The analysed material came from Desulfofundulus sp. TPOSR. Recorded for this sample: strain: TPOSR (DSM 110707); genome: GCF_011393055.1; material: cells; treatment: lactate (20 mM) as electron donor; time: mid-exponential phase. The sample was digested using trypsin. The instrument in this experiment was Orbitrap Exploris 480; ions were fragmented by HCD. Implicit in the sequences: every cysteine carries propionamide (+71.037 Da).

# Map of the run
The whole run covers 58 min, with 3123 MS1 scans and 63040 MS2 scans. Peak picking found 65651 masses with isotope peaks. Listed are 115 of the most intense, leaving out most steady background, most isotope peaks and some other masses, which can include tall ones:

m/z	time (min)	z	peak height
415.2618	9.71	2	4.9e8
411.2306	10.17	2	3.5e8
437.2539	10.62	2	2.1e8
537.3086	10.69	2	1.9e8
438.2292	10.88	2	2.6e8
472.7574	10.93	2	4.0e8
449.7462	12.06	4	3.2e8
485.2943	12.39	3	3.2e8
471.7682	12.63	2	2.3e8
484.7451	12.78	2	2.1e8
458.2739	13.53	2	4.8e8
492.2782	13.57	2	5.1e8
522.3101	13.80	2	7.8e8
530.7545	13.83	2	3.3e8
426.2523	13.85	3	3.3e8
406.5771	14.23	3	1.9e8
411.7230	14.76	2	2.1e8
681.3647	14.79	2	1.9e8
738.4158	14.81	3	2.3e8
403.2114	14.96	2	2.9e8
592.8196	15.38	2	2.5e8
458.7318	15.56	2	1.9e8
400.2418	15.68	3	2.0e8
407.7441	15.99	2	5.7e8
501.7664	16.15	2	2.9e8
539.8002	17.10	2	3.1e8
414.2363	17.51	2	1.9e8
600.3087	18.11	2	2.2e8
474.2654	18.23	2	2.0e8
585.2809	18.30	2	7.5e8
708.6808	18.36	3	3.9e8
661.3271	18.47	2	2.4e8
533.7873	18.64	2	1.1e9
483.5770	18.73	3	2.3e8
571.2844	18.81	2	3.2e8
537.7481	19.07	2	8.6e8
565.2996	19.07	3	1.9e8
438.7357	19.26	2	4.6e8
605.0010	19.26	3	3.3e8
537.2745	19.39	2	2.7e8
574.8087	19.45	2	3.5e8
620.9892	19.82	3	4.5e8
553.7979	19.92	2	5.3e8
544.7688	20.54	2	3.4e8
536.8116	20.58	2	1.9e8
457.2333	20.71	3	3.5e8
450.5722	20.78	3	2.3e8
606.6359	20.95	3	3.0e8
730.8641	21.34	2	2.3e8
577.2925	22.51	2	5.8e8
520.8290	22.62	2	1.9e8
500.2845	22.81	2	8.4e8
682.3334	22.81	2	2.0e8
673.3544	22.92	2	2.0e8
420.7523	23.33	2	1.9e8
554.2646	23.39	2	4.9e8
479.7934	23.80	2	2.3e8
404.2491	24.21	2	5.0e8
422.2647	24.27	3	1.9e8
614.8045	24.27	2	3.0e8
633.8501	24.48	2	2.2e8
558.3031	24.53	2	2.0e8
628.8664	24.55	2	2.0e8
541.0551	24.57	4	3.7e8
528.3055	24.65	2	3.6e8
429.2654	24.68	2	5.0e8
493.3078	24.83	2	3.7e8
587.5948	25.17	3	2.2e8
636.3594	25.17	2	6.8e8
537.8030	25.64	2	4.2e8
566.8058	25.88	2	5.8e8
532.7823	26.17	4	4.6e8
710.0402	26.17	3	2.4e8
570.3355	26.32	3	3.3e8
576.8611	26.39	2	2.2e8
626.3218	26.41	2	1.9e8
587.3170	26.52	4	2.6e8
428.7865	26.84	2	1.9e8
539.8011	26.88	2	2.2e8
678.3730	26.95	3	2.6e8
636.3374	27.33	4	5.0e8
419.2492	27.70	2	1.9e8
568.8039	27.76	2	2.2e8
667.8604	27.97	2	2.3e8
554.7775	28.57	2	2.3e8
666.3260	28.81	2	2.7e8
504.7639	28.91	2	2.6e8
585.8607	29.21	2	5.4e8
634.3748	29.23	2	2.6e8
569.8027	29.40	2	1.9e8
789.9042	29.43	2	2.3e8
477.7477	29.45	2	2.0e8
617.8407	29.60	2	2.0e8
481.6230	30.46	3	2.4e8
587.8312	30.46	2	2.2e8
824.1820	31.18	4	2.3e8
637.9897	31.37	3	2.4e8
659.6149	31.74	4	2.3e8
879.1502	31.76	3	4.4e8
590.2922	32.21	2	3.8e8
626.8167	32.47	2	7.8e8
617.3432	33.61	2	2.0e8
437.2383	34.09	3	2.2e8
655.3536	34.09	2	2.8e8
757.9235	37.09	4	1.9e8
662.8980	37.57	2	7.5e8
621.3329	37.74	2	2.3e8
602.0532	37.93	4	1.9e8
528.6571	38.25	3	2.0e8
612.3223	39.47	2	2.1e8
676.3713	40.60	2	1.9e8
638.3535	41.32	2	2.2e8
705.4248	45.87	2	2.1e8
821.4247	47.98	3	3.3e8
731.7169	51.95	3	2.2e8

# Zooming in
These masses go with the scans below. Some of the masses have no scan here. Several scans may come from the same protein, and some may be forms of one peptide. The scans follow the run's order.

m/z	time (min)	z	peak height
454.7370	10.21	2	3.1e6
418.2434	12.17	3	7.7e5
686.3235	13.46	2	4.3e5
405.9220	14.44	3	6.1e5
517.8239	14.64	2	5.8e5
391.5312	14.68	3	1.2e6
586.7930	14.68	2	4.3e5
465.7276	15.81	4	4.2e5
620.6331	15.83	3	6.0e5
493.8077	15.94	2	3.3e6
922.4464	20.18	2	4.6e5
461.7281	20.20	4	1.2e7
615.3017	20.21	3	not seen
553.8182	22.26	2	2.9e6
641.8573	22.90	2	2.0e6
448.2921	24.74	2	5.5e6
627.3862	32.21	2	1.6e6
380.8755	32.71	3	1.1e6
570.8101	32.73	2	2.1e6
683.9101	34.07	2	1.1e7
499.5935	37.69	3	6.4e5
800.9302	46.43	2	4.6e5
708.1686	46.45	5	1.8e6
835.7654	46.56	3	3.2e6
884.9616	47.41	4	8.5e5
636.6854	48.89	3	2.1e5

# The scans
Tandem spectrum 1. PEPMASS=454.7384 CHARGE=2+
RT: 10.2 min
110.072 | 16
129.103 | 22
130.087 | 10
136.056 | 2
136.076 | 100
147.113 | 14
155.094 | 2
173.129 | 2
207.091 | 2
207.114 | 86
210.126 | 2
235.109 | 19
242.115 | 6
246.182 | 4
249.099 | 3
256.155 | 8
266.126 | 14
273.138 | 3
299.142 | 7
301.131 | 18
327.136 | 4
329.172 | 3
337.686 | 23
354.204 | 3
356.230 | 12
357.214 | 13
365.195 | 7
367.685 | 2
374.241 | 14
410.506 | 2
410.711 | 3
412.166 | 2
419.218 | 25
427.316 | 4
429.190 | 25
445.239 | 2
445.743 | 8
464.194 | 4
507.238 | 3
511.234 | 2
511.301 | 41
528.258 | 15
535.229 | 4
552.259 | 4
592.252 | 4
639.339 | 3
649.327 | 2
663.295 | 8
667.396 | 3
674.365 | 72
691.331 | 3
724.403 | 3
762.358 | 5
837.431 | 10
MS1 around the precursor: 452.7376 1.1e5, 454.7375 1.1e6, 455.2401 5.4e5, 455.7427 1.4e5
Peaks accounted for: y1 +K = 147.113 | y2 +V = 246.182 | y3 +Q = 374.241 | y4 +H = 511.301 | y4^2 = 256.155 | y5 +Y = 674.365 | y5^2 = 337.686 | y6 +Y = 837.431 | y6^2 = 419.218 | b2 +AY = 235.109 | b4 +YH = 535.229 | b5 +Q = 663.295 | b6 +V = 762.358 | y1-H2O = 129.103 | y1-NH3 = 130.087 | y3-H2O = 356.230 | y3-NH3 = 357.214 | y5-NH3^2 = 329.172 | a2 = 207.114 | a4 = 507.238 | internal-HQ = 266.126 | internal-YH-CO = 273.138 | internal-YY-CO = 299.142 | internal-YH = 301.131 | internal-YY = 327.136 | internal-HQV = 365.195 | internal-YHQ = 429.190 | internal-YYH = 464.194 | internal-YHQV = 528.258 | internal-YYHQ = 592.252 | H immonium = 110.072 | Y immonium = 136.076
Likeliest peptide: AYYHQVK
Estimated confidence: secure
Runners-up: none close
From: NADH-FMN oxidoreductase RutF, flavin reductase (DIM6/NTAB) family (SAMN02745219_01641, A0A1M6G5Z1, Desulfofundulus thermosubterraneus)

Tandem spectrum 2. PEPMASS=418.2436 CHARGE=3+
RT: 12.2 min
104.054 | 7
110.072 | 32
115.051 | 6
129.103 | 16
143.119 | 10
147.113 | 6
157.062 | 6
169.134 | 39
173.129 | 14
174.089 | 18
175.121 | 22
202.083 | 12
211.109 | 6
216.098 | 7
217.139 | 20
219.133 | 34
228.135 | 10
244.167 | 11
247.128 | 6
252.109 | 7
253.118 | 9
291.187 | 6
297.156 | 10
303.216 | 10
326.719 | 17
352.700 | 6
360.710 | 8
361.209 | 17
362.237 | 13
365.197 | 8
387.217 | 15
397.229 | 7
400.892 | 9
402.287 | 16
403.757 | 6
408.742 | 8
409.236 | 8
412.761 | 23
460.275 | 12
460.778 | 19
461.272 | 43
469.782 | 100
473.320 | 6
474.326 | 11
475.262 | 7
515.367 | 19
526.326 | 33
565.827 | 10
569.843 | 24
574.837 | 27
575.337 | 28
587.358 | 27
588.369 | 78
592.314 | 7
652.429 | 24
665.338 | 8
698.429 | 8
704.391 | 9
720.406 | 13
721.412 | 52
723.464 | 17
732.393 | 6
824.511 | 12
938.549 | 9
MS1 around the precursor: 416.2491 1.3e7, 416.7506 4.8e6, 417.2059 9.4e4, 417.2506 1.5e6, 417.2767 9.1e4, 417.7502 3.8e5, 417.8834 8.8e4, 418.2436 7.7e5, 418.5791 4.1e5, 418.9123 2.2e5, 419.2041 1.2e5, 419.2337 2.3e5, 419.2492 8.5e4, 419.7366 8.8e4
Peaks accounted for: y1 +R = 175.121 | y2 +K = 303.216 | y3 +V = 402.287 | y4 +L = 515.367 | y5 +H = 652.429 | y5^2 = 326.719 | y6 +A = 723.464 | y6^2 = 362.237 | y7 +T = 824.511 | y7^2 = 412.761 | y8 +N = 938.549 | y8^2 = 469.782 | y9^2 +I = 526.326 | y10^2 +S = 569.843 | b2 +NS = 202.083 | y7-H2O^2 = 403.757 | y8-H2O^2 = 460.778 | y8-NH3^2 = 461.272 | b3-H2O = 297.156 | a2 = 174.089 | internal-NT = 216.098 | internal-IN = 228.135 | H immonium = 110.072
Likeliest peptide: NSINTAHLVKR
Estimated confidence: secure
Runners-up: none close
From: CO dehydrogenase maturation factor (SAMN02745219_00986, A0A1M6DNM1, Desulfofundulus thermosubterraneus)

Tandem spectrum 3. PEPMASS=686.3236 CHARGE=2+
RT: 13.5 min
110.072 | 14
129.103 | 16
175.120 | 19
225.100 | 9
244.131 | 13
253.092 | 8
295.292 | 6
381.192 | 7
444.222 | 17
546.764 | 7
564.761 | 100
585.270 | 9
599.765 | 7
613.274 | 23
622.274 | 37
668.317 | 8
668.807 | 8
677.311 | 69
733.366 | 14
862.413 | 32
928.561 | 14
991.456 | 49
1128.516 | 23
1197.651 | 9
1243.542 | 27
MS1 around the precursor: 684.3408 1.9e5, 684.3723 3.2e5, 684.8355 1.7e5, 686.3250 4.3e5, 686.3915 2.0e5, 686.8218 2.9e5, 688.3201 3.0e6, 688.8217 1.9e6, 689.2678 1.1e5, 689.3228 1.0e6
Peaks accounted for: none made
Likeliest peptide: unassigned

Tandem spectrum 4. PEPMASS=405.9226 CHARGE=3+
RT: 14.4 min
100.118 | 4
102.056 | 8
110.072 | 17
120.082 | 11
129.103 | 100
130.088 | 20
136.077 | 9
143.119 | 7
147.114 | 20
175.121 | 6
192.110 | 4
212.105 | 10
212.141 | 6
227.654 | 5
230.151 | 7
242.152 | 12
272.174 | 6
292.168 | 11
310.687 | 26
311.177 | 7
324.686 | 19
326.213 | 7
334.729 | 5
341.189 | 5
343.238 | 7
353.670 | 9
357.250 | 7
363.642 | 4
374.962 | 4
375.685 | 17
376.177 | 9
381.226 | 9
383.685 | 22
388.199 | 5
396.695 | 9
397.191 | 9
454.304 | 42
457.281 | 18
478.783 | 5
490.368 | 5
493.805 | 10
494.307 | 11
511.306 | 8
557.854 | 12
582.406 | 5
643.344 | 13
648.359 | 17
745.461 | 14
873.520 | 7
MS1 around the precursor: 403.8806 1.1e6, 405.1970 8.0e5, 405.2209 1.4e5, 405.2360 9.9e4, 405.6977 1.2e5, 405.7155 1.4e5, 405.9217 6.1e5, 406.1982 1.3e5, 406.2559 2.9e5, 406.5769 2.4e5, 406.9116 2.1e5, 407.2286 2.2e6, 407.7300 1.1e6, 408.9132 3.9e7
Peaks accounted for: y1 +K = 147.114 | y3 +PI = 357.250 | y4 +P = 454.304 | y4^2 = 227.654 | y5 +K = 582.406 | y6 +Y = 745.461 | y7 +Q = 873.520 | y8^2 +L = 493.805 | y9^2 +K = 557.854 | b2 +TK = 230.151 | b3 +L = 343.238 | b8^2 = 478.783 | y1-H2O = 129.103 | y1-NH3 = 130.088 | b2-H2O = 212.141 | b3-NH3 = 326.213 | Y immonium = 136.077 | y8^2+i = 494.307
Likeliest peptide: TKLQYKPPIK
Estimated confidence: secure
Runners-up: none close
From: Uncharacterized protein (SAMN02745219_01085, A0A1M6E0V1, Desulfofundulus thermosubterraneus)

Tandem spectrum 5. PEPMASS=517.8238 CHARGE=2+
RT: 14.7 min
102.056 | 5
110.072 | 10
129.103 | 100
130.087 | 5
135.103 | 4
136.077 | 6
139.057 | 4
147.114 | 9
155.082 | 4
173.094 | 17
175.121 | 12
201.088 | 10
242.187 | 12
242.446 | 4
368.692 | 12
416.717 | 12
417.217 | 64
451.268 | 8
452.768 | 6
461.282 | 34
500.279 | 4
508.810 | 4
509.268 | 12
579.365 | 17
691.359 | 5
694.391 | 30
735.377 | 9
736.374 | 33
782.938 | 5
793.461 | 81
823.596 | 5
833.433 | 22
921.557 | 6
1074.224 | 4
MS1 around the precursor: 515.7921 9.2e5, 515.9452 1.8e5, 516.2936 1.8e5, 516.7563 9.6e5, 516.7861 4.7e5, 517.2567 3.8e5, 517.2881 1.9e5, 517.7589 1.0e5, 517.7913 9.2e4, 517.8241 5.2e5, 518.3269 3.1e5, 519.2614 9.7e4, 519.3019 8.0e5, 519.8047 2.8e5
Peaks accounted for: y1 +R = 175.121 | y3 +LY = 451.268 | y4 +K = 579.365 | y5 +D = 694.391 | y6 +V = 793.461 | y7 +K = 921.557 | y7^2 = 461.282 | b2 +IK = 242.187 | y7-NH3^2 = 452.768 | Y immonium = 136.077
Likeliest peptide: IKVDKLYR
Estimated confidence: probable
Runners-up: none close
From: Uncharacterized protein (SAMN02745219_01085, A0A1M6E0V1, Desulfofundulus thermosubterraneus)

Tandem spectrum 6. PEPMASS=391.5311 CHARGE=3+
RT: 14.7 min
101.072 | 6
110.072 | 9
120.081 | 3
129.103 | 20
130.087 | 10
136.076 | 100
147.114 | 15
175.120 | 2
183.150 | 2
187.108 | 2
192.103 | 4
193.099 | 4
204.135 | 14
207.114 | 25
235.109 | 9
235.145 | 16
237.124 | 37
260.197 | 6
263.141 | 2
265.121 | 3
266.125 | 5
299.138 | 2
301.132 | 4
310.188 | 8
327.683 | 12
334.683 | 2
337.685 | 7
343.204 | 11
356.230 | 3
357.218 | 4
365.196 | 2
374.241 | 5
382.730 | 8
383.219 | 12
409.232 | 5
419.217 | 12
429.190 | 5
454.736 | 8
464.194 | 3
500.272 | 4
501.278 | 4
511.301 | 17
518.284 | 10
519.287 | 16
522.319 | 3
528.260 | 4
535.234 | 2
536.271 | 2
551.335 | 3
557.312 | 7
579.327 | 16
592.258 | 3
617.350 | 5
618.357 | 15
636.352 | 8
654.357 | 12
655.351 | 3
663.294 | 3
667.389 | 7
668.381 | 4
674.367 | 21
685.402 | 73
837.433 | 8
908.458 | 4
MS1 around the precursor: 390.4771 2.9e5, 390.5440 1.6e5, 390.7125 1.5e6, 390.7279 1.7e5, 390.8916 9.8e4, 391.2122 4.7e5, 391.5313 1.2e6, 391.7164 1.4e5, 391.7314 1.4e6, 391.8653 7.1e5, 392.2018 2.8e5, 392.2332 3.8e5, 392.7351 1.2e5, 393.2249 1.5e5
Against scan 1, this peptide measures about 264.11 Da heavier. Recurring here: scan 1's y1, y3, y4, y5, y5^2, y6 and y6^2.
Peaks accounted for: y1 +K = 147.114 | y3 +QV = 374.241 | y4 +H = 511.301 | y5 +Y = 674.367 | y5^2 = 337.685 | y6 +Y = 837.433 | y6^2 = 419.217 | y7 +A = 908.458 | y7^2 = 454.736 | y8^2 +Y = 536.271 | b2 +TY = 265.121 | y1-H2O = 129.103 | y1-NH3 = 130.087 | y3-H2O = 356.230 | y3-NH3 = 357.218 | a2 = 237.124 | internal-HQV = 365.196 | internal-YHQ = 429.190 | internal-YYH = 464.194 | internal-YHQV = 528.260 | internal-AYYH = 535.234 | internal-YYHQ = 592.258 | Q immonium = 101.072 | H immonium = 110.072 | Y immonium = 136.076
Likeliest peptide: TYAYYHQVK
Estimated confidence: secure
Runners-up: none close
From: NADH-FMN oxidoreductase RutF, flavin reductase (DIM6/NTAB) family (SAMN02745219_01641, A0A1M6G5Z1, Desulfofundulus thermosubterraneus)

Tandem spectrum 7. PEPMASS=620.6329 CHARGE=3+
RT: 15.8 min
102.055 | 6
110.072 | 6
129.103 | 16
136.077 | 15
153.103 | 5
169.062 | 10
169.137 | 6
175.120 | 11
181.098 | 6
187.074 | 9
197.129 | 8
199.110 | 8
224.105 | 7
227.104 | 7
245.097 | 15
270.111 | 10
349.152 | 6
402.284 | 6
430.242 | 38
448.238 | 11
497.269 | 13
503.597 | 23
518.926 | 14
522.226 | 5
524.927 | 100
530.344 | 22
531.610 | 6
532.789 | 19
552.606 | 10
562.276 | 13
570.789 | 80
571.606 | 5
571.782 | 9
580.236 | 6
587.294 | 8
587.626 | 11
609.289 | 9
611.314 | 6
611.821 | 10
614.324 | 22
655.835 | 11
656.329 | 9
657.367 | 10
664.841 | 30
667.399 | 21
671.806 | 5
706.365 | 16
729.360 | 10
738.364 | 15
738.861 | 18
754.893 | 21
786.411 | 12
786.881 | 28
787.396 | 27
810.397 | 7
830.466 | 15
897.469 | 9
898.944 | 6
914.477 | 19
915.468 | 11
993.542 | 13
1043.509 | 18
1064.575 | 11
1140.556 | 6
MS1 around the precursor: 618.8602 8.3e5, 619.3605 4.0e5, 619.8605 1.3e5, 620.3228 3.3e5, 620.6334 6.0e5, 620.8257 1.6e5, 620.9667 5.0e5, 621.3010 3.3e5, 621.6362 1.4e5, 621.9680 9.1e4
Peaks accounted for: y1 +R = 175.120 | y3 +VK = 402.284 | y4 +Q = 530.344 | y5 +H = 667.399 | y6 +Y = 830.466 | y7 +Y = 993.542 | y7^2 = 497.269 | y8 +A = 1064.575 | y8^2 = 532.789 | y9^2 +Y = 614.324 | y10^2 +T = 664.841 | y11^2 +M[Oxidation] = 738.364 | y12^2 +P = 786.881 | y12^3 = 524.927 | b2 +EG = 187.074 | y10-H2O^2 = 655.835 | y10-NH3^2 = 656.329 | y11-CH4SO^2 = 706.365 | y11-H2O^2 = 729.360 | y12-CH4SO^2 = 754.893 | b2-H2O = 169.062 | b3-H2O = 270.111 | a1 = 102.055 | H immonium = 110.072 | Y immonium = 136.077 | y11^2+i = 738.861
Likeliest peptide: EGTPM[Oxidation]TYAYYHQVKR
Estimated confidence: secure
Runners-up: none close
From: NADH-FMN oxidoreductase RutF, flavin reductase (DIM6/NTAB) family (SAMN02745219_01641, A0A1M6G5Z1, Desulfofundulus thermosubterraneus)

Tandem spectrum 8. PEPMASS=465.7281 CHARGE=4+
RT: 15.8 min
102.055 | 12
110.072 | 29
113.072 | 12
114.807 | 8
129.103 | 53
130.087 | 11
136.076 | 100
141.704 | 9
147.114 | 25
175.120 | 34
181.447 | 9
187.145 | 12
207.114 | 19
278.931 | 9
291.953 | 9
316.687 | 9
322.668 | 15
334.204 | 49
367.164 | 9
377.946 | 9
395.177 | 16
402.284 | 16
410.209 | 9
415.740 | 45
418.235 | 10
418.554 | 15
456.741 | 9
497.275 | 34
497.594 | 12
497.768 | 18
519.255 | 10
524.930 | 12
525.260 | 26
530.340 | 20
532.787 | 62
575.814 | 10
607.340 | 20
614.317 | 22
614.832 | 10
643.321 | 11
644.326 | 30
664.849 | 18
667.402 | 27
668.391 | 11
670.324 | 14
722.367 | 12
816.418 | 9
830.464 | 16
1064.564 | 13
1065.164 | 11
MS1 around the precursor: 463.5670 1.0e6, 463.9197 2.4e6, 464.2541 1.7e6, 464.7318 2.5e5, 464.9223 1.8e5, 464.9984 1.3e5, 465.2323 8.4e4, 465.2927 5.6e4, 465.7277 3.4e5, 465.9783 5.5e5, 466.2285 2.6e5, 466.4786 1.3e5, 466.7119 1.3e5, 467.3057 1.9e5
Same neutral mass as scan 7, at another charge and at about the same time. Recurring here: scan 7's y5, y6, y7^2, y8, y8^2, y9^2, y10^2 and y12^3.
Peaks accounted for: y1 +R = 175.120 | y3 +VK = 402.284 | y4 +Q = 530.340 | y5 +H = 667.402 | y5^2 = 334.204 | y6 +Y = 830.464 | y6^2 = 415.740 | y7^2 +Y = 497.275 | y8 +A = 1064.564 | y8^2 = 532.787 | y9^2 +Y = 614.317 | y10^2 +T = 664.849 | y12^3 +PM[Oxidation] = 524.930 | b4-H2O = 367.164 | a1 = 102.055 | H immonium = 110.072 | Y immonium = 136.076
Likeliest peptide: EGTPM[Oxidation]TYAYYHQVKR
Estimated confidence: secure
Runners-up: none close
From: NADH-FMN oxidoreductase RutF, flavin reductase (DIM6/NTAB) family (SAMN02745219_01641, A0A1M6G5Z1, Desulfofundulus thermosubterraneus)

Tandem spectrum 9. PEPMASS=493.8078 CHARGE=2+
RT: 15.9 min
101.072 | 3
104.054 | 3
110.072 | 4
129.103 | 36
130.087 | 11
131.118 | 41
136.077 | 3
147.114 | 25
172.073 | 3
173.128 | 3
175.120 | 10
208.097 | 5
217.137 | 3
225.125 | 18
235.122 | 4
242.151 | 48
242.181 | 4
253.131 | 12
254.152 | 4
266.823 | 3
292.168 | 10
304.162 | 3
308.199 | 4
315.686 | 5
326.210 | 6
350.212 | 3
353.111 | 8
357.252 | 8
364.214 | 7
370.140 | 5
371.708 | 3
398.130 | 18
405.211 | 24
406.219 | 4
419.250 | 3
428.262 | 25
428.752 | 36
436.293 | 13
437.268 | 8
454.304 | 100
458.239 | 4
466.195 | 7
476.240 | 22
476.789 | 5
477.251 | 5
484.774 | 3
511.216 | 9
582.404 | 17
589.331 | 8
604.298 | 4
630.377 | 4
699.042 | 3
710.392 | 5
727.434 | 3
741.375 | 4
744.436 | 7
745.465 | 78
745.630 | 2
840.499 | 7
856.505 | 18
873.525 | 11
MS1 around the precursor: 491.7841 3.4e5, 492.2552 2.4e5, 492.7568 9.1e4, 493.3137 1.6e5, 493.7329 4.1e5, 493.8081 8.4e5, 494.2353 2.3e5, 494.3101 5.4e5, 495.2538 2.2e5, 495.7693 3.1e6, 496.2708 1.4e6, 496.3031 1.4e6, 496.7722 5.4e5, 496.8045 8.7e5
Against scan 4, this peptide measures about 229.14 Da lighter. Shared peaks include that scan's y1, y3, y4, y5, y6 and y7. Moved by the same mass, divided by the ion's charge: that scan's b8^2 to 364.214 (b6^2 here).
Peaks accounted for: y1 +K = 147.114 | y3 +PI = 357.252 | y4 +P = 454.304 | y5 +K = 582.404 | y6 +Y = 745.465 | y7 +Q = 873.525 | y7^2 = 437.268 | b2 +LQ = 242.151 | b5^2 +YKP = 315.686 | b6^2 +P = 364.214 | b7 +I = 840.499 | y1-H2O = 129.103 | y1-NH3 = 130.087 | y4-H2O = 436.293 | y7-NH3 = 856.505 | y7-NH3^2 = 428.752 | b2-NH3 = 225.125 | b6-NH3 = 710.392 | internal-YK = 292.168 | internal-PPI = 308.199 | Q immonium = 101.072 | Y immonium = 136.077
Likeliest peptide: LQYKPPIK
Estimated confidence: secure
Runners-up: none close
From: Uncharacterized protein (SAMN02745219_01085, A0A1M6E0V1, Desulfofundulus thermosubterraneus)

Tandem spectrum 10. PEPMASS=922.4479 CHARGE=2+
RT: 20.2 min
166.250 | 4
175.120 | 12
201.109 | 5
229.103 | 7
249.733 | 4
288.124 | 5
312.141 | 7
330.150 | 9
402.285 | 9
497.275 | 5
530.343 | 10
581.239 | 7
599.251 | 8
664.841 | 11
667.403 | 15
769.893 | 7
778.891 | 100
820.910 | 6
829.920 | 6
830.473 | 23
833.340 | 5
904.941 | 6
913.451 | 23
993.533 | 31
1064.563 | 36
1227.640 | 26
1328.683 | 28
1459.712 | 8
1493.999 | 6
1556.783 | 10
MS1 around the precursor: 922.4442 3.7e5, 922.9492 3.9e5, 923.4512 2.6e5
Against scan 7, this peptide measures about 16.00 Da lighter. The peaks in common include scan 7's y3, y4, y5, y6, y7, y7^2, y8 and y10^2. Moved by the same mass, divided by the ion's charge: that scan's y12^2 to 778.891.
Peaks accounted for: y1 +R = 175.120 | y3 +VK = 402.285 | y4 +Q = 530.343 | y5 +H = 667.403 | y6 +Y = 830.473 | y7 +Y = 993.533 | y7^2 = 497.275 | y8 +A = 1064.563 | y9 +Y = 1227.640 | y10 +T = 1328.683 | y10^2 = 664.841 | y11 +M = 1459.712 | y12 +P = 1556.783 | y12^2 = 778.891 | b3 +EGT = 288.124 | y12-H2O^2 = 769.893 | y13-NH3^2 = 820.910 | b6-H2O = 599.251 | b8-H2O = 833.340 | precursor-H2O^2 = 913.451 | internal-PM-CO = 201.109 | internal-PM = 229.103 | internal-TPM-H2O = 312.141 | internal-TPM = 330.150
Likeliest peptide: EGTPMTYAYYHQVKR
Estimated confidence: secure
Runners-up: none close
From: NADH-FMN oxidoreductase RutF, flavin reductase (DIM6/NTAB) family (SAMN02745219_01641, A0A1M6G5Z1, Desulfofundulus thermosubterraneus)

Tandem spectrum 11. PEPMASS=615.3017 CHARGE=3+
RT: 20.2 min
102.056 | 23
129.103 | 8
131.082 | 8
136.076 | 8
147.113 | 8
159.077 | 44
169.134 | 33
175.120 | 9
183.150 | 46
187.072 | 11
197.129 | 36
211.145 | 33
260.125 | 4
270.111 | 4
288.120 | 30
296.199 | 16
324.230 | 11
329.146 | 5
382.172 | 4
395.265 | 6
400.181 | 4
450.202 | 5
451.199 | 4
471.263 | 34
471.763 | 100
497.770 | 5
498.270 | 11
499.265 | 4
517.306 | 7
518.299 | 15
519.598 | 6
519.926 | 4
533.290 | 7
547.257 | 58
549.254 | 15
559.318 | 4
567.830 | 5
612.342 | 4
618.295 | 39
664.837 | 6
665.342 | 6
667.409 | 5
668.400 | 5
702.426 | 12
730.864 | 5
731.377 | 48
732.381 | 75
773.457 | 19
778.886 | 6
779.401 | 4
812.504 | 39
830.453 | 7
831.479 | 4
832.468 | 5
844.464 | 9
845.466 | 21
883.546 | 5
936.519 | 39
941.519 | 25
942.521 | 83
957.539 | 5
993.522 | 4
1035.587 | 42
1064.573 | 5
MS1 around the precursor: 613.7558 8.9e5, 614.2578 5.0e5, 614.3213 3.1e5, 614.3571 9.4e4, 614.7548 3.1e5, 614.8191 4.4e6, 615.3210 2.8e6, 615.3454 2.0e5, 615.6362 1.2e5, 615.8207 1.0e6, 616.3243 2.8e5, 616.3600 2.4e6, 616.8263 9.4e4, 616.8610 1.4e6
Same neutral mass as scan 10, in a different charge state and at about the same time. Shared peaks include scan 10's b3, y1, y5, y7, y8, y10^2 and y12^2.
Peaks accounted for: y1 +R = 175.120 | y5 = 667.409 | y6 +Y = 830.453 | y7 +Y = 993.522 | y8 +A = 1064.573 | y10^2 +TY = 664.837 | y12^2 +PM = 778.886 | y12^3 = 519.598 | b2 +EG = 187.072 | b3 +T = 288.120 | b3-H2O = 270.111 | a1 = 102.056 | a2 = 159.077 | a3 = 260.125 | Y immonium = 136.076 | y10^2+i = 665.342
Likeliest peptide: EGTPMTYAYYHQVKR
Estimated confidence: probable
Runners-up: none close
From: NADH-FMN oxidoreductase RutF, flavin reductase (DIM6/NTAB) family (SAMN02745219_01641, A0A1M6G5Z1, Desulfofundulus thermosubterraneus)
Probably mixed in: TGEPILAPCEK [z=2] - y1 = 147.113 | y3 = 450.202 | y4 = 547.257 | y5 = 618.295 | y6 = 731.377 | y7 = 844.464 | y8 = 941.519

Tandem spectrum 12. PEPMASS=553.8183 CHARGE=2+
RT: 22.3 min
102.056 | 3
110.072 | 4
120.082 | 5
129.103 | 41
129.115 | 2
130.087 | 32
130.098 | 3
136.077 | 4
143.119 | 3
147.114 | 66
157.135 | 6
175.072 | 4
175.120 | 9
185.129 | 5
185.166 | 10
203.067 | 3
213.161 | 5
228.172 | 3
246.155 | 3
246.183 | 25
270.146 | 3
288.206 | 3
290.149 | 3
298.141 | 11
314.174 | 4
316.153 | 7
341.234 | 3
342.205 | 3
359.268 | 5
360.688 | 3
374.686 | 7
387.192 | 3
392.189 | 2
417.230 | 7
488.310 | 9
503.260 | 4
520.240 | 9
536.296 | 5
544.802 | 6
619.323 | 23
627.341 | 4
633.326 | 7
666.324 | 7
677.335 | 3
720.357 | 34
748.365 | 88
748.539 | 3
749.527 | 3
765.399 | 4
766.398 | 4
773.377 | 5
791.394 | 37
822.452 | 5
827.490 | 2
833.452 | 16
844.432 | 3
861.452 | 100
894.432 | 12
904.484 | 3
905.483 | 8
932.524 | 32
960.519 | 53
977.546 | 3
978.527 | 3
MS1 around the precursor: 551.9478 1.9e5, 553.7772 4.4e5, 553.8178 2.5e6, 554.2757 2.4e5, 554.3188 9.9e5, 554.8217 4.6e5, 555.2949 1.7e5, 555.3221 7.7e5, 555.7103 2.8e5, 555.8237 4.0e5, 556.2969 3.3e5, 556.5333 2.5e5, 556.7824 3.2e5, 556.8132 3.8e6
Peaks accounted for: y1 +K = 147.114 | y2 +V = 246.183 | y3 +L = 359.268 | y4 +E = 488.310 | y6 +YD = 766.398 | b2 +AL = 185.129 | b3 +R = 341.234 | b5 +YD = 619.323 | b6 +E = 748.365 | b6^2 = 374.686 | b7 +L = 861.452 | b8 +V = 960.519 | y1-H2O = 129.103 | y1-NH3 = 130.087 | y2-H2O = 228.172 | y7-H2O = 904.484 | y7-NH3 = 905.483 | b7-NH3 = 844.432 | a2 = 157.135 | a7 = 833.452 | a8 = 932.524 | internal-LV-CO = 185.166 | internal-LV = 213.161 | internal-ELV = 342.205 | E immonium = 102.056 | R immonium = 129.115 | Y immonium = 136.077
Likeliest peptide: ALRYDELVK
Estimated confidence: secure
Runners-up: none close
From: Uncharacterized protein (SAMN02745219_01085, A0A1M6E0V1, Desulfofundulus thermosubterraneus)
Probably mixed in: DSIASITEDR [z=2] - y1 = 175.120 | b2 = 203.067 | y2 = 290.149 | b3 = 316.153 | b4 = 387.192 | y4 = 520.240 | y5 = 633.326 | y6 = 720.357 | y7 = 791.394

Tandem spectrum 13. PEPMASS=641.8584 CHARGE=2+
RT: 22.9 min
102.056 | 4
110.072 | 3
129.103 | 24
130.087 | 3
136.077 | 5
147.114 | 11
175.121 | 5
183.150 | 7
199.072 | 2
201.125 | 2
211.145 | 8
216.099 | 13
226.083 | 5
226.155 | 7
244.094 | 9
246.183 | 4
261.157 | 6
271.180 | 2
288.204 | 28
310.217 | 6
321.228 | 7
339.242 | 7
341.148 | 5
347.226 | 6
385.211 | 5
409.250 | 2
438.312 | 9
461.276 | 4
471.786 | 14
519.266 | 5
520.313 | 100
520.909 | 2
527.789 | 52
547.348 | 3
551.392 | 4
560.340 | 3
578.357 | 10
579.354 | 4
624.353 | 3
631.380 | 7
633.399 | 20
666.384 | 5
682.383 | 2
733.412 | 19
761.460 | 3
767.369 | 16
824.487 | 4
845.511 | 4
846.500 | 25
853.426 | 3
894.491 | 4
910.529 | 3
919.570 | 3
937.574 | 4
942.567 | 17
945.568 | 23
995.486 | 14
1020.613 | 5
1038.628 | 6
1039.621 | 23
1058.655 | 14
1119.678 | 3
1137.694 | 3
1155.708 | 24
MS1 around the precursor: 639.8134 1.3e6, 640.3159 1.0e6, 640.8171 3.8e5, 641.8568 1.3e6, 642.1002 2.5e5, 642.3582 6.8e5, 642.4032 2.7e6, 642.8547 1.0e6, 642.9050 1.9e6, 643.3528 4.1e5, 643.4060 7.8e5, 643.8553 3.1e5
Peaks accounted for: y1 +K = 147.114 | y2 +N = 261.157 | y4 +SI = 461.276 | y5 +V = 560.340 | y6 +A = 631.380 | y8 +TI = 845.511 | y9 +P = 942.567 | y9^2 = 471.786 | y10 +P = 1039.621 | y10^2 = 520.313 | b2 +NE = 244.094 | b3 +P = 341.148 | y1-H2O = 129.103 | y1-NH3 = 130.087 | b2-H2O = 226.083 | a2 = 216.099 | internal-PPTI = 409.250 | internal-PPTIAV = 579.354 | E immonium = 102.056
Likeliest peptide: NEPPTIAVSINK
Estimated confidence: secure
Runners-up: none close
From: NADH-FMN oxidoreductase RutF, flavin reductase (DIM6/NTAB) family (SAMN02745219_01641, A0A1M6G5Z1, Desulfofundulus thermosubterraneus)

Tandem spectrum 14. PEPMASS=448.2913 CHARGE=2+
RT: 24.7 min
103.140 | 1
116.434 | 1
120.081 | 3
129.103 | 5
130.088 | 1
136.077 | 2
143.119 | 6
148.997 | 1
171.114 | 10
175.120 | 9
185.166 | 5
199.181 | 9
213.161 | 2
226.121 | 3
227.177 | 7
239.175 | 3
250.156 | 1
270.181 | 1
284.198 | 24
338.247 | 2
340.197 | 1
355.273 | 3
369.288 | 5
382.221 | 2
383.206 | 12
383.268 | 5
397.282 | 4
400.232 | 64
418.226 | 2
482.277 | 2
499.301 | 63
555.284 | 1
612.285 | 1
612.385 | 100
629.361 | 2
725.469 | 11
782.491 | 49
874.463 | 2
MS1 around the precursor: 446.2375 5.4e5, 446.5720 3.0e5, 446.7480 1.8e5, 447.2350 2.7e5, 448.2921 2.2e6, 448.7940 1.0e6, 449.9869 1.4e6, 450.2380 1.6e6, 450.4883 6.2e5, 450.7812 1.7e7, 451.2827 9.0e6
Peaks accounted for: y1 +R = 175.120 | y3 +PQ = 400.232 | y4 +V = 499.301 | y4^2 = 250.156 | y5 +I = 612.385 | y6 +I = 725.469 | y7 +G = 782.491 | b2 +LG = 171.114 | b3 +I = 284.198 | b4 +I = 397.282 | y3-H2O = 382.221 | y3-NH3 = 383.206 | y4-NH3 = 482.277 | a2 = 143.119 | a4 = 369.288 | internal-IV-CO = 185.166 | internal-II-CO = 199.181 | internal-IV = 213.161 | internal-PQ = 226.121 | internal-II = 227.177 | internal-GIIV = 383.268
Likeliest peptide: LGIIVPQR
Estimated confidence: secure
Runners-up: none close
From: Uncharacterized protein (SAMN02745219_01085, A0A1M6E0V1, Desulfofundulus thermosubterraneus)

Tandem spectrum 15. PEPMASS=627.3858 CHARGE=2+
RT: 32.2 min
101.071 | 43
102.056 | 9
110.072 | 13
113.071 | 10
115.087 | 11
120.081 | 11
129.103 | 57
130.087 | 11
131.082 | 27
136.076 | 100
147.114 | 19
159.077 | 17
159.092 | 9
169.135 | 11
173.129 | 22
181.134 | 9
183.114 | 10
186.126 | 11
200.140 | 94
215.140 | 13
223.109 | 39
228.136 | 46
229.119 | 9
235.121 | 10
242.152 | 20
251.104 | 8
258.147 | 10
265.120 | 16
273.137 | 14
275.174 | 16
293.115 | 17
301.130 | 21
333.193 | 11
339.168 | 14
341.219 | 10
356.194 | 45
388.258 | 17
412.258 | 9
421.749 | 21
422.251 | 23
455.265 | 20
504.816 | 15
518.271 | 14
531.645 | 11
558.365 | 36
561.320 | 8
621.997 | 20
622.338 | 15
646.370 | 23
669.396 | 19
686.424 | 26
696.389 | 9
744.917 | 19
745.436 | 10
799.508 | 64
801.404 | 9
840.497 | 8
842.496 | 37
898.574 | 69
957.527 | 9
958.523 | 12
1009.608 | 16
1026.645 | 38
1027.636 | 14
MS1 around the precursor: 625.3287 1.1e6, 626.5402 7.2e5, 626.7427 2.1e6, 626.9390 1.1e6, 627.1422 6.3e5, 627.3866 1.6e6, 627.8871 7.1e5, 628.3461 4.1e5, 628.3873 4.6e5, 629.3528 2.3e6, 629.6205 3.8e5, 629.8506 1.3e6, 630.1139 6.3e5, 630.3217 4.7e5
Peaks accounted for: y1 +K = 147.114 | y2 +Q = 275.174 | y3 +I = 388.258 | y5 +GL = 558.365 | y6 +Q = 686.424 | y7 +I = 799.508 | y8 +V = 898.574 | y9 +Q = 1026.645 | b2 +NL = 228.136 | b3 +Q = 356.194 | b4 +V = 455.265 | y1-H2O = 129.103 | y1-NH3 = 130.087 | y2-NH3 = 258.147 | y6-NH3 = 669.396 | y9-NH3 = 1009.608 | b3-NH3 = 339.168 | a2 = 200.140 | internal-LQV = 341.219 | internal-IQGL = 412.258 | Q immonium = 101.071
Likeliest peptide: NLQVIQGLIQK
Estimated confidence: secure
Runners-up: none close
From: Uncharacterized protein (SAMN02745219_01085, A0A1M6E0V1, Desulfofundulus thermosubterraneus)
Probably mixed in: ASYEINPHGPNQPIKLEGLIDPVKGQWK [z=5] - b2 = 159.077 | y2 = 333.193 | y4 = 518.271 | y5 = 646.370 | y6 = 745.436 | y7 = 842.496 | y8 = 957.527

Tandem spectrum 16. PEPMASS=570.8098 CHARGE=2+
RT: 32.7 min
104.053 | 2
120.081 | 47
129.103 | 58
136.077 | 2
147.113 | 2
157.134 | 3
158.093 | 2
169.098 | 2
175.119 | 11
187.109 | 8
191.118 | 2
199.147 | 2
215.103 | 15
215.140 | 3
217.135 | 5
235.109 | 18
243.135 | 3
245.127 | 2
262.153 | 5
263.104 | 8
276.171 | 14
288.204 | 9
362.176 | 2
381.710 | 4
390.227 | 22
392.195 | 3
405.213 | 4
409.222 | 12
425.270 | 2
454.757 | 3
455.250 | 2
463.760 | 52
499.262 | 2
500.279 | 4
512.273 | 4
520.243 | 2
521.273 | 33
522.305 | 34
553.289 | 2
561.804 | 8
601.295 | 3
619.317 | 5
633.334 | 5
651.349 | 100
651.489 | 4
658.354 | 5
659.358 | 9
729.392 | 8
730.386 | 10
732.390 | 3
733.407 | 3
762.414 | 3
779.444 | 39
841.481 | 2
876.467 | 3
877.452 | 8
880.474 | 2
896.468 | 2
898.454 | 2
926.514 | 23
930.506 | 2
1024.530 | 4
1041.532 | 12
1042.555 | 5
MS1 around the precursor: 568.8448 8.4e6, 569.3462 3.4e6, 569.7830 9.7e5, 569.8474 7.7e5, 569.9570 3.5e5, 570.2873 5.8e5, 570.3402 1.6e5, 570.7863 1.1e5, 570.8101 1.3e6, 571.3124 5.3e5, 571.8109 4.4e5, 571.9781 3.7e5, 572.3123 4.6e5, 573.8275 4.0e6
Peaks accounted for: y1 +R = 175.119 | y2 +S = 262.153 | y3 +F = 409.222 | y4 +L = 522.305 | y5 +E = 651.349 | y6 +K = 779.444 | y6^2 = 390.227 | y7 +F = 926.514 | y7^2 = 463.760 | y8 +D = 1041.532 | y8^2 = 521.273 | b2 +VD = 215.103 | b3 +F = 362.176 | b5 +KE = 619.317 | b6 +L = 732.390 | y1-NH3 = 158.093 | y2-NH3 = 245.127 | y3-NH3 = 392.195 | y5-H2O = 633.334 | y6-NH3 = 762.414 | y6-NH3^2 = 381.710 | y7-H2O^2 = 454.757 | y7-NH3^2 = 455.250 | y8-H2O^2 = 512.273 | b5-H2O = 601.295 | a2 = 187.109 | precursor-H2O^2 = 561.804 | internal-EL-CO = 215.140 | internal-FS = 235.109 | internal-EL = 243.135 | internal-DF = 263.104 | internal-FK = 276.171 | internal-FKE = 405.213 | internal-DFKE = 520.243 | F immonium = 120.081
Likeliest peptide: VDFKELFSR
Estimated confidence: secure
Runners-up: none close
From: Small integral membrane protein (SAMN02745219_02203, A0A1M6I550, Desulfofundulus thermosubterraneus)

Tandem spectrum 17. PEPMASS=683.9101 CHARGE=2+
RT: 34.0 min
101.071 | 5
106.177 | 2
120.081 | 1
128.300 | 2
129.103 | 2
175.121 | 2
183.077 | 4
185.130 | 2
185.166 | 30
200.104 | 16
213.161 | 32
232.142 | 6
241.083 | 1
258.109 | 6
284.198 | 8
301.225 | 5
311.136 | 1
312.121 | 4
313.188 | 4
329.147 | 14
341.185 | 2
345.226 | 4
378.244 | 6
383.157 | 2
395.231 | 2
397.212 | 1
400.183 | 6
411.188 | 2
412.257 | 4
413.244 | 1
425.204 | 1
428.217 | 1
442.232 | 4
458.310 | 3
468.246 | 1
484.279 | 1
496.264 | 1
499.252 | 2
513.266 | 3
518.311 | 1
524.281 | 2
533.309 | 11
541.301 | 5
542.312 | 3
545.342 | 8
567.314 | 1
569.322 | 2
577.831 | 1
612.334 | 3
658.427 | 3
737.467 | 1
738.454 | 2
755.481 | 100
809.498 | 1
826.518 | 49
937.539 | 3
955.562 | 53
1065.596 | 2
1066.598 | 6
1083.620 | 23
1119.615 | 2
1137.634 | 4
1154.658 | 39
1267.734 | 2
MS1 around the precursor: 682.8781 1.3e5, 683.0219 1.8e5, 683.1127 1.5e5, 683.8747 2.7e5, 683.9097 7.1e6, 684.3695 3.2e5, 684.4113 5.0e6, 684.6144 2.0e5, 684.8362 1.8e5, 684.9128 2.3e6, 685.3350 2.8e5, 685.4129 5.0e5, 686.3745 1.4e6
Peaks accounted for: y1 +R = 175.121 | y2 +G = 232.142 | y3 +I = 345.226 | y4 +L = 458.310 | y5 +S = 545.342 | y6 +L = 658.427 | y7 +P = 755.481 | y7^2 = 378.244 | y8 +A = 826.518 | y9 +E = 955.562 | y10 +Q = 1083.620 | y10^2 = 542.312 | y11 +A = 1154.658 | y11^2 = 577.831 | y12 +L = 1267.734 | b2 +VL = 213.161 | b3 +A = 284.198 | b4 +Q = 412.257 | b5 +E = 541.301 | b6 +A = 612.334 | y7-H2O = 737.467 | y7-NH3 = 738.454 | y8-NH3 = 809.498 | y10-NH3 = 1066.598 | y10-H2O^2 = 533.309 | y11-NH3 = 1137.634 | y11-NH3^2 = 569.322 | b4-NH3 = 395.231 | a2 = 185.166 | internal-LA = 185.130 | internal-AQ = 200.104 | internal-QE = 258.109 | internal-AQE-H2O = 311.136 | internal-LAQ = 313.188 | internal-AQE = 329.147 | internal-AQEA = 400.183 | internal-LAQE = 442.232 | Q immonium = 101.071
Likeliest peptide: VLAQEAPLSLIGR
Estimated confidence: secure
Runners-up: none close
From: NADH-FMN oxidoreductase RutF, flavin reductase (DIM6/NTAB) family (SAMN02745219_01641, A0A1M6G5Z1, Desulfofundulus thermosubterraneus)

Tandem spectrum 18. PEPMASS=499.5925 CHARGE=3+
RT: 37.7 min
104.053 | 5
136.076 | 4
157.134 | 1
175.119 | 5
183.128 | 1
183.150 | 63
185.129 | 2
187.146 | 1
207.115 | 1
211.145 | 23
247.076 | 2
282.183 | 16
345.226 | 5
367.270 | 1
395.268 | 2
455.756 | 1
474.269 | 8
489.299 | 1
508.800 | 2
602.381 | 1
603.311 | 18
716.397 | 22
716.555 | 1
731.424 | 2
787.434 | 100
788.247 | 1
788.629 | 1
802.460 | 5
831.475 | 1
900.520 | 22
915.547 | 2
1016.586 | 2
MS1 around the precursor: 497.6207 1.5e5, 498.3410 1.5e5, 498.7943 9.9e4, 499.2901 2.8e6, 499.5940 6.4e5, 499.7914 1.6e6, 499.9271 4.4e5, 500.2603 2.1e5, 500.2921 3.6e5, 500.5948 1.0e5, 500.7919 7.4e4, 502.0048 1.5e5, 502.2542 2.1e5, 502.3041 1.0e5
Peaks accounted for: y1 +R = 175.119 | y3 +WK = 489.299 | y4 +L = 602.381 | y5 +E = 731.424 | y6 +A = 802.460 | y7 +L = 915.547 | y8 +T = 1016.586 | y8^2 = 508.800 | b2 +MD = 247.076 | M immonium = 104.053 | Y immonium = 136.076
Likeliest peptide: MDAYTLAELWKR
Estimated confidence: probable
Runners-up: none close
From: Small integral membrane protein (SAMN02745219_02203, A0A1M6I550, Desulfofundulus thermosubterraneus)

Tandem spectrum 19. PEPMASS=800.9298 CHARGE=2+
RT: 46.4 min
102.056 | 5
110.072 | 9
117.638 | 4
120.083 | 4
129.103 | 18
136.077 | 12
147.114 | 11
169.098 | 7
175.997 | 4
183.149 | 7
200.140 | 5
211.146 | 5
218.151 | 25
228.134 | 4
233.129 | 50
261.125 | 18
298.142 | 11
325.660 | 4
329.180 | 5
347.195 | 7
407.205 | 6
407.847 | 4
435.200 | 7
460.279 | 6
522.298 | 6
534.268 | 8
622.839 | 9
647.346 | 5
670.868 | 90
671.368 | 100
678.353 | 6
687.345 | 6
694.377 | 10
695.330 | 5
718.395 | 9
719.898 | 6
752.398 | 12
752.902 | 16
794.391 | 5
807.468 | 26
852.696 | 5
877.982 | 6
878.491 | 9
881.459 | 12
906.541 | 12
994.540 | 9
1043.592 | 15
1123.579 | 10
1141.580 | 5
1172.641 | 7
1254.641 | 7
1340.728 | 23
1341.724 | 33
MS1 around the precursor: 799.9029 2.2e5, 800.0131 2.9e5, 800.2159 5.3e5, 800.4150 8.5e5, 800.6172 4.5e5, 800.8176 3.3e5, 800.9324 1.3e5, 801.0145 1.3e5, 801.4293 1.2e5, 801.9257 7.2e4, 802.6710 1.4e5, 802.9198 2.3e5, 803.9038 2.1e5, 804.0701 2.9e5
Peaks accounted for: y1 +K = 147.114 | y2 +A = 218.151 | y3 +E = 347.195 | y4 +L = 460.279 | y6 +AY = 694.377 | y7 +L = 807.468 | y8 +V = 906.541 | y9 +H = 1043.592 | y9^2 = 522.298 | y10 +E = 1172.641 | y12 +PA = 1340.728 | y12^2 = 670.868 | y13^2 +Y = 752.398 | b2 +PY = 261.125 | b6 = 695.330 | b7 +V = 794.391 | b10 +LAY = 1141.580 | b11 +L = 1254.641 | y1-H2O = 129.103 | y2-H2O = 200.140 | y3-H2O = 329.180 | b10-H2O = 1123.579 | a2 = 233.129 | internal-PA = 169.098 | internal-PAE = 298.142 | internal-PAEH = 435.200 | internal-PAEHV = 534.268 | E immonium = 102.056 | H immonium = 110.072 | Y immonium = 136.077 | y12^2+i = 671.368 | y13^2+i = 752.902 | y12+i = 1341.724
Likeliest peptide: PYPAEHVLAYLEAK
Estimated confidence: secure
Runners-up: none close
From: NADH-FMN oxidoreductase RutF, flavin reductase (DIM6/NTAB) family (SAMN02745219_01641, A0A1M6G5Z1, Desulfofundulus thermosubterraneus)

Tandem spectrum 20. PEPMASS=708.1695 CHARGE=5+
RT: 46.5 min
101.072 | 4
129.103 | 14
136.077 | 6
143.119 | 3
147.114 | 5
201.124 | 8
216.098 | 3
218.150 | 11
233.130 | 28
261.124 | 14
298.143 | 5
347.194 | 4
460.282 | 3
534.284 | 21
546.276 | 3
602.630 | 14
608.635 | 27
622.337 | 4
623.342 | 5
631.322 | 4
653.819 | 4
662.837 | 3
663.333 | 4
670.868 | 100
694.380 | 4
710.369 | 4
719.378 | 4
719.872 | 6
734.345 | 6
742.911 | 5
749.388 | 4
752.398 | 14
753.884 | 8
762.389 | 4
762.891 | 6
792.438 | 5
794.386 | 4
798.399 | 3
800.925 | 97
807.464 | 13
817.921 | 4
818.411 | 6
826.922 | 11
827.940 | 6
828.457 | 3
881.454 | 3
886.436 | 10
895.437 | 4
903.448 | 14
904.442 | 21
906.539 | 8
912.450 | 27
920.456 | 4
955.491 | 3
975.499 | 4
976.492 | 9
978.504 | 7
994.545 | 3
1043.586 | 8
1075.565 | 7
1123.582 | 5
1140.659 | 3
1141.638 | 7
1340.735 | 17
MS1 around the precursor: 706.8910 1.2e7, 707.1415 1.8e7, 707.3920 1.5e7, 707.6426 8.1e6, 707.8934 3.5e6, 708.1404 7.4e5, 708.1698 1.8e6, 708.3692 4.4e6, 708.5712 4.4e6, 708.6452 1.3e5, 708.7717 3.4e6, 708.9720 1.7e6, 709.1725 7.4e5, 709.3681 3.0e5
Relative to scan 19, this peptide measures about 1935.97 Da heavier. Shared peaks include scan 19's y4, y6, y7, y8, y9, y12, y12^2 and y13^2.
Peaks accounted for: y1 +K = 147.114 | y2 +A = 218.150 | y3 +E = 347.194 | y4 +L = 460.282 | y5 +Y = 623.342 | y6 +A = 694.380 | y7 +L = 807.464 | y8 +V = 906.539 | y9 +H = 1043.586 | y11^2 +AE = 622.337 | y12 +P = 1340.735 | y12^2 = 670.868 | y13^2 +Y = 752.398 | y14^2 +P = 800.925 | y14^3 = 534.284 | b6 = 734.345 | b8 +GL = 904.442 | b11^2 +KYE = 662.837 | b12^2 +L = 719.378 | b13^2 +S = 762.891 | b14^2 +Q = 826.922 | b16^2 +NG = 912.450 | b16^3 = 608.635 | y1-H2O = 129.103 | b8-H2O = 886.436 | b11-H2O^2 = 653.819 | b12-H2O^2 = 710.369 | b13-H2O^2 = 753.884 | b14-H2O^2 = 817.921 | b14-NH3^2 = 818.411 | b16-H2O^2 = 903.448 | a2 = 201.124 | internal-SQ = 216.098 | internal-PY-CO = 233.130 | internal-PY = 261.124 | internal-PAE = 298.143 | Q immonium = 101.072 | Y immonium = 136.077 | b11^2+i = 663.333
Likeliest peptide: EVDKFN[Deamidated]GLKYELSQNGLPYPAEHVLAYLEAK
Estimated confidence: probable
Runners-up: none close
From: NADH-FMN oxidoreductase RutF, flavin reductase (DIM6/NTAB) family (SAMN02745219_01641, A0A1M6G5Z1, Desulfofundulus thermosubterraneus)

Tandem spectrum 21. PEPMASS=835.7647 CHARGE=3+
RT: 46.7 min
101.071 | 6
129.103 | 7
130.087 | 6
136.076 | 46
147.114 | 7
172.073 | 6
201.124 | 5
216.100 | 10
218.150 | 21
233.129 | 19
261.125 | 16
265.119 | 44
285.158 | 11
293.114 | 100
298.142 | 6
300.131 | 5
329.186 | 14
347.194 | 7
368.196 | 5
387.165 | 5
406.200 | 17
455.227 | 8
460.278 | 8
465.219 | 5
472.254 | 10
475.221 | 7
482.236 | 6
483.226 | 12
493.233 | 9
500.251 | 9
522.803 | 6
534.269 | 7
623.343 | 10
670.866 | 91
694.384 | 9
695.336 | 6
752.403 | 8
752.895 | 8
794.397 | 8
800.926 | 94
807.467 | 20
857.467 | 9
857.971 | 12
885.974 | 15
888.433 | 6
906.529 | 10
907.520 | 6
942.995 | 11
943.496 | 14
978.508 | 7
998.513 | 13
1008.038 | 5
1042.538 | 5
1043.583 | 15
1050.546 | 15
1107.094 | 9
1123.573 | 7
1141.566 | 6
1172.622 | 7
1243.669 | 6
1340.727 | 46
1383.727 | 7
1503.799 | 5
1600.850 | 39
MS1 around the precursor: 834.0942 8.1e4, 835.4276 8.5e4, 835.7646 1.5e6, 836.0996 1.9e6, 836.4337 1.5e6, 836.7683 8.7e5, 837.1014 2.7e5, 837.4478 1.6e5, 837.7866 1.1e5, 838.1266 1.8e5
Relative to scan 19, this peptide measures about 904.43 Da heavier. Shared peaks include scan 19's y6, y7, y8, y9, y10, y12, y12^2 and y13^2.
Peaks accounted for: y1 +K = 147.114 | y2 +A = 218.150 | y3 +E = 347.194 | y4 +L = 460.278 | y5 +Y = 623.343 | y6 +A = 694.384 | y7 +L = 807.467 | y8 +V = 906.529 | y9 +H = 1043.583 | y10 +E = 1172.622 | y11 +A = 1243.669 | y12 +P = 1340.727 | y12^2 = 670.866 | y13 +Y = 1503.799 | y13^2 = 752.403 | y14 +P = 1600.850 | y14^2 = 800.926 | y15^2 +L = 857.467 | y16^2 +G = 885.974 | y17^2 +N = 942.995 | y19^2 +SQ = 1050.546 | y20^2 +L = 1107.094 | b2 +YE = 293.114 | b3 +L = 406.200 | b4 +S = 493.233 | y1-H2O = 129.103 | y1-NH3 = 130.087 | y2-NH3 = 201.124 | y3-H2O = 329.186 | y18-NH3^2 = 998.513 | b4-H2O = 475.221 | a2 = 265.119 | internal-NG = 172.073 | internal-SQ = 216.100 | internal-PY-CO = 233.129 | internal-PY = 261.125 | internal-NGL = 285.158 | internal-PAE = 298.142 | internal-QNG = 300.131 | internal-SQNG = 387.165 | internal-PAEHV = 534.269 | Q immonium = 101.071 | Y immonium = 136.076 | y15^2+i = 857.971 | y17^2+i = 943.496
Likeliest peptide: YELSQNGLPYPAEHVLAYLEAK
Estimated confidence: secure
Runners-up: none close
From: NADH-FMN oxidoreductase RutF, flavin reductase (DIM6/NTAB) family (SAMN02745219_01641, A0A1M6G5Z1, Desulfofundulus thermosubterraneus)

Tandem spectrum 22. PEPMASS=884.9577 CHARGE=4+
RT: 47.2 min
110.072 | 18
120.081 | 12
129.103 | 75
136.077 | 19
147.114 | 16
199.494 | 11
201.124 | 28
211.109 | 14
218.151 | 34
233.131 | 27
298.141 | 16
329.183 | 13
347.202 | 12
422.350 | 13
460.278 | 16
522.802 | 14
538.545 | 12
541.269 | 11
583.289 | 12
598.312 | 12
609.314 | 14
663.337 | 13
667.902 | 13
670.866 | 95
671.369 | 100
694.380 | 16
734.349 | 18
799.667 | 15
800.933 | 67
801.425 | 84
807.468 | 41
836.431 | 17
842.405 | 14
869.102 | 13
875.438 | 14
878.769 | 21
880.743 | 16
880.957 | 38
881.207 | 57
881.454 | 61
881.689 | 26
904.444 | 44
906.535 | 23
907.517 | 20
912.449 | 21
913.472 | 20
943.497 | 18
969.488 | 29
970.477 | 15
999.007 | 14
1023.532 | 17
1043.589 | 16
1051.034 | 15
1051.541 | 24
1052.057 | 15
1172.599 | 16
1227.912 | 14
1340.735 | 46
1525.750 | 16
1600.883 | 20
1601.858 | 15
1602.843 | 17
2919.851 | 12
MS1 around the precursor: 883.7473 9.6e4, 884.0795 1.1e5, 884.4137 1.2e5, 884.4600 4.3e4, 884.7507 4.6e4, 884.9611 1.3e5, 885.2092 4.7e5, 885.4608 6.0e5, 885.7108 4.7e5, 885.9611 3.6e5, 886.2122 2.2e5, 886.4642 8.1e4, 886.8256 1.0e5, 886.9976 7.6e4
Peaks accounted for: y1 +K = 147.114 | y2 +A = 218.151 | y4 +LE = 460.278 | y6 +AY = 694.380 | y7 +L = 807.468 | y8 +V = 906.535 | y9 +H = 1043.589 | y12 +PAE = 1340.735 | y12^2 = 670.866 | y14^2 +PY = 800.933 | b6 = 734.349 | b8 +GL = 904.444 | b10^2 +KY = 598.312 | b16^2 = 912.449 | y1-H2O = 129.103 | y3-H2O = 329.183 | b2-H2O = 211.109 | b15-NH3^2 = 875.438 | a2 = 201.124 | internal-PAE = 298.141 | H immonium = 110.072 | F immonium = 120.081 | Y immonium = 136.077 | y12^2+i = 671.369
Likeliest peptide: EVDKFN[Deamidated]GLKYELSQNGLPYPAEHVLAYLEAK
Estimated confidence: uncertain
Runners-up: EVDKFNGLKYELSQN[Deamidated]GLPYPAEHVLAYLEAK - uncertain
From: NADH-FMN oxidoreductase RutF, flavin reductase (DIM6/NTAB) family (SAMN02745219_01641, A0A1M6G5Z1, Desulfofundulus thermosubterraneus)

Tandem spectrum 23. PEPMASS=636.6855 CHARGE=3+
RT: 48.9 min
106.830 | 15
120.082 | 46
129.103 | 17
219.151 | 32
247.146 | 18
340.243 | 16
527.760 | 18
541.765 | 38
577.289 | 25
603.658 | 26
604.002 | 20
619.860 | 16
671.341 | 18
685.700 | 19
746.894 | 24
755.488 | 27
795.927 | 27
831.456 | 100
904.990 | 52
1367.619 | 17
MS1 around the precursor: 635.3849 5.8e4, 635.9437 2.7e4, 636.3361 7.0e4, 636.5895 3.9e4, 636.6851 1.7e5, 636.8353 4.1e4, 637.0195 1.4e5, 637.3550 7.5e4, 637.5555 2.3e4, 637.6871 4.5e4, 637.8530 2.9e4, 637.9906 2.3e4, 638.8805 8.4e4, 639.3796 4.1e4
Peaks accounted for: y7 = 755.488 | y16^2 = 831.456 | y17^2 +F = 904.990 | y17^3 = 603.658 | b2 +VF = 247.146 | a2 = 219.151 | F immonium = 120.082
Likeliest peptide: VFAVSVLAQEAPLSLIGR with a calcium ion in place of two protons (+37.947 Da); the site is not settled
Estimated confidence: uncertain
Runners-up: none close
From: NADH-FMN oxidoreductase RutF, flavin reductase (DIM6/NTAB) family (SAMN02745219_01641, A0A1M6G5Z1, Desulfofundulus thermosubterraneus), if the peptide is right

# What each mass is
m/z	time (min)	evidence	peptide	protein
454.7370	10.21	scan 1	AYYHQVK	NADH-FMN oxidoreductase RutF, flavin reductase (DIM6/NTAB) family (A0A1M6G5Z1)
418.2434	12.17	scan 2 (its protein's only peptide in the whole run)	NSINTAHLVKR	CO dehydrogenase maturation factor (A0A1M6DNM1) (rests on one peptide)
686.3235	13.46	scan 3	unknown	-
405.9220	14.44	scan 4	TKLQYKPPIK	Uncharacterized protein (A0A1M6E0V1)
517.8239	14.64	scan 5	IKVDKLYR	Uncharacterized protein (A0A1M6E0V1)
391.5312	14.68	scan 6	TYAYYHQVK	NADH-FMN oxidoreductase RutF, flavin reductase (DIM6/NTAB) family (A0A1M6G5Z1)
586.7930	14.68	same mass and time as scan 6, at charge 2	TYAYYHQVK	NADH-FMN oxidoreductase RutF, flavin reductase (DIM6/NTAB) family (A0A1M6G5Z1)
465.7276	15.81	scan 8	EGTPM[Oxidation]TYAYYHQVKR	NADH-FMN oxidoreductase RutF, flavin reductase (DIM6/NTAB) family (A0A1M6G5Z1)
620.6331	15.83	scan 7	EGTPM[Oxidation]TYAYYHQVKR	NADH-FMN oxidoreductase RutF, flavin reductase (DIM6/NTAB) family (A0A1M6G5Z1)
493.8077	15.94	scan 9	LQYKPPIK	Uncharacterized protein (A0A1M6E0V1)
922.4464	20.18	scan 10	EGTPMTYAYYHQVKR	NADH-FMN oxidoreductase RutF, flavin reductase (DIM6/NTAB) family (A0A1M6G5Z1)
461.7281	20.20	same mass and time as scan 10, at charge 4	EGTPMTYAYYHQVKR	NADH-FMN oxidoreductase RutF, flavin reductase (DIM6/NTAB) family (A0A1M6G5Z1)
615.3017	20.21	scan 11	EGTPMTYAYYHQVKR	NADH-FMN oxidoreductase RutF, flavin reductase (DIM6/NTAB) family (A0A1M6G5Z1)
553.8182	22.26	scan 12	ALRYDELVK	Uncharacterized protein (A0A1M6E0V1)
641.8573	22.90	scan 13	NEPPTIAVSINK	NADH-FMN oxidoreductase RutF, flavin reductase (DIM6/NTAB) family (A0A1M6G5Z1)
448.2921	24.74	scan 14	LGIIVPQR	Uncharacterized protein (A0A1M6E0V1)
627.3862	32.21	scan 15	NLQVIQGLIQK	Uncharacterized protein (A0A1M6E0V1)
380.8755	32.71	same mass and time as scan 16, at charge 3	VDFKELFSR	Small integral membrane protein (A0A1M6I550)
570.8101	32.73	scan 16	VDFKELFSR	Small integral membrane protein (A0A1M6I550)
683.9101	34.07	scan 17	VLAQEAPLSLIGR	NADH-FMN oxidoreductase RutF, flavin reductase (DIM6/NTAB) family (A0A1M6G5Z1)
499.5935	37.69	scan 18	MDAYTLAELWKR	Small integral membrane protein (A0A1M6I550)
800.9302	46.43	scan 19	PYPAEHVLAYLEAK	NADH-FMN oxidoreductase RutF, flavin reductase (DIM6/NTAB) family (A0A1M6G5Z1)
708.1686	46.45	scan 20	EVDKFN[Deamidated]GLKYELSQNGLPYPAEHVLAYLEAK	NADH-FMN oxidoreductase RutF, flavin reductase (DIM6/NTAB) family (A0A1M6G5Z1)
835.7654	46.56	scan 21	YELSQNGLPYPAEHVLAYLEAK	NADH-FMN oxidoreductase RutF, flavin reductase (DIM6/NTAB) family (A0A1M6G5Z1)
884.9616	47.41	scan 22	EVDKFN[Deamidated]GLKYELSQNGLPYPAEHVLAYLEAK (site uncertain)	NADH-FMN oxidoreductase RutF, flavin reductase (DIM6/NTAB) family (A0A1M6G5Z1)
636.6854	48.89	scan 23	VFAVSVLAQEAPLSLIGR + a calcium ion in place of two protons (+37.947 Da) (site open) (only a guess)	NADH-FMN oxidoreductase RutF, flavin reductase (DIM6/NTAB) family (A0A1M6G5Z1), if the peptide is right

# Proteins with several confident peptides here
- Scans 1, 6, 7, 8, 10, 11, 13, 17, 19, 20, 21 and 22: 8 peptides of NADH-FMN oxidoreductase RutF, flavin reductase (DIM6/NTAB) family (SAMN02745219_01641, A0A1M6G5Z1, Desulfofundulus thermosubterraneus). These scans cover residues 37-48, 66-78, 86-116 and 141-155 of its 228 residues. Scan 23 may belong here too.
- Scans 4, 5, 9, 12, 14 and 15: 6 peptides of Uncharacterized protein (SAMN02745219_01085, A0A1M6E0V1, Desulfofundulus thermosubterraneus). These scans cover residues 75-84, 378-397, 406-413 and 431-438 of its 538 residues.
- Scans 16 and 18: 2 peptides of Small integral membrane protein (SAMN02745219_02203, A0A1M6I550, Desulfofundulus thermosubterraneus). These scans cover residues 1-12 and 59-67 of its 72 residues.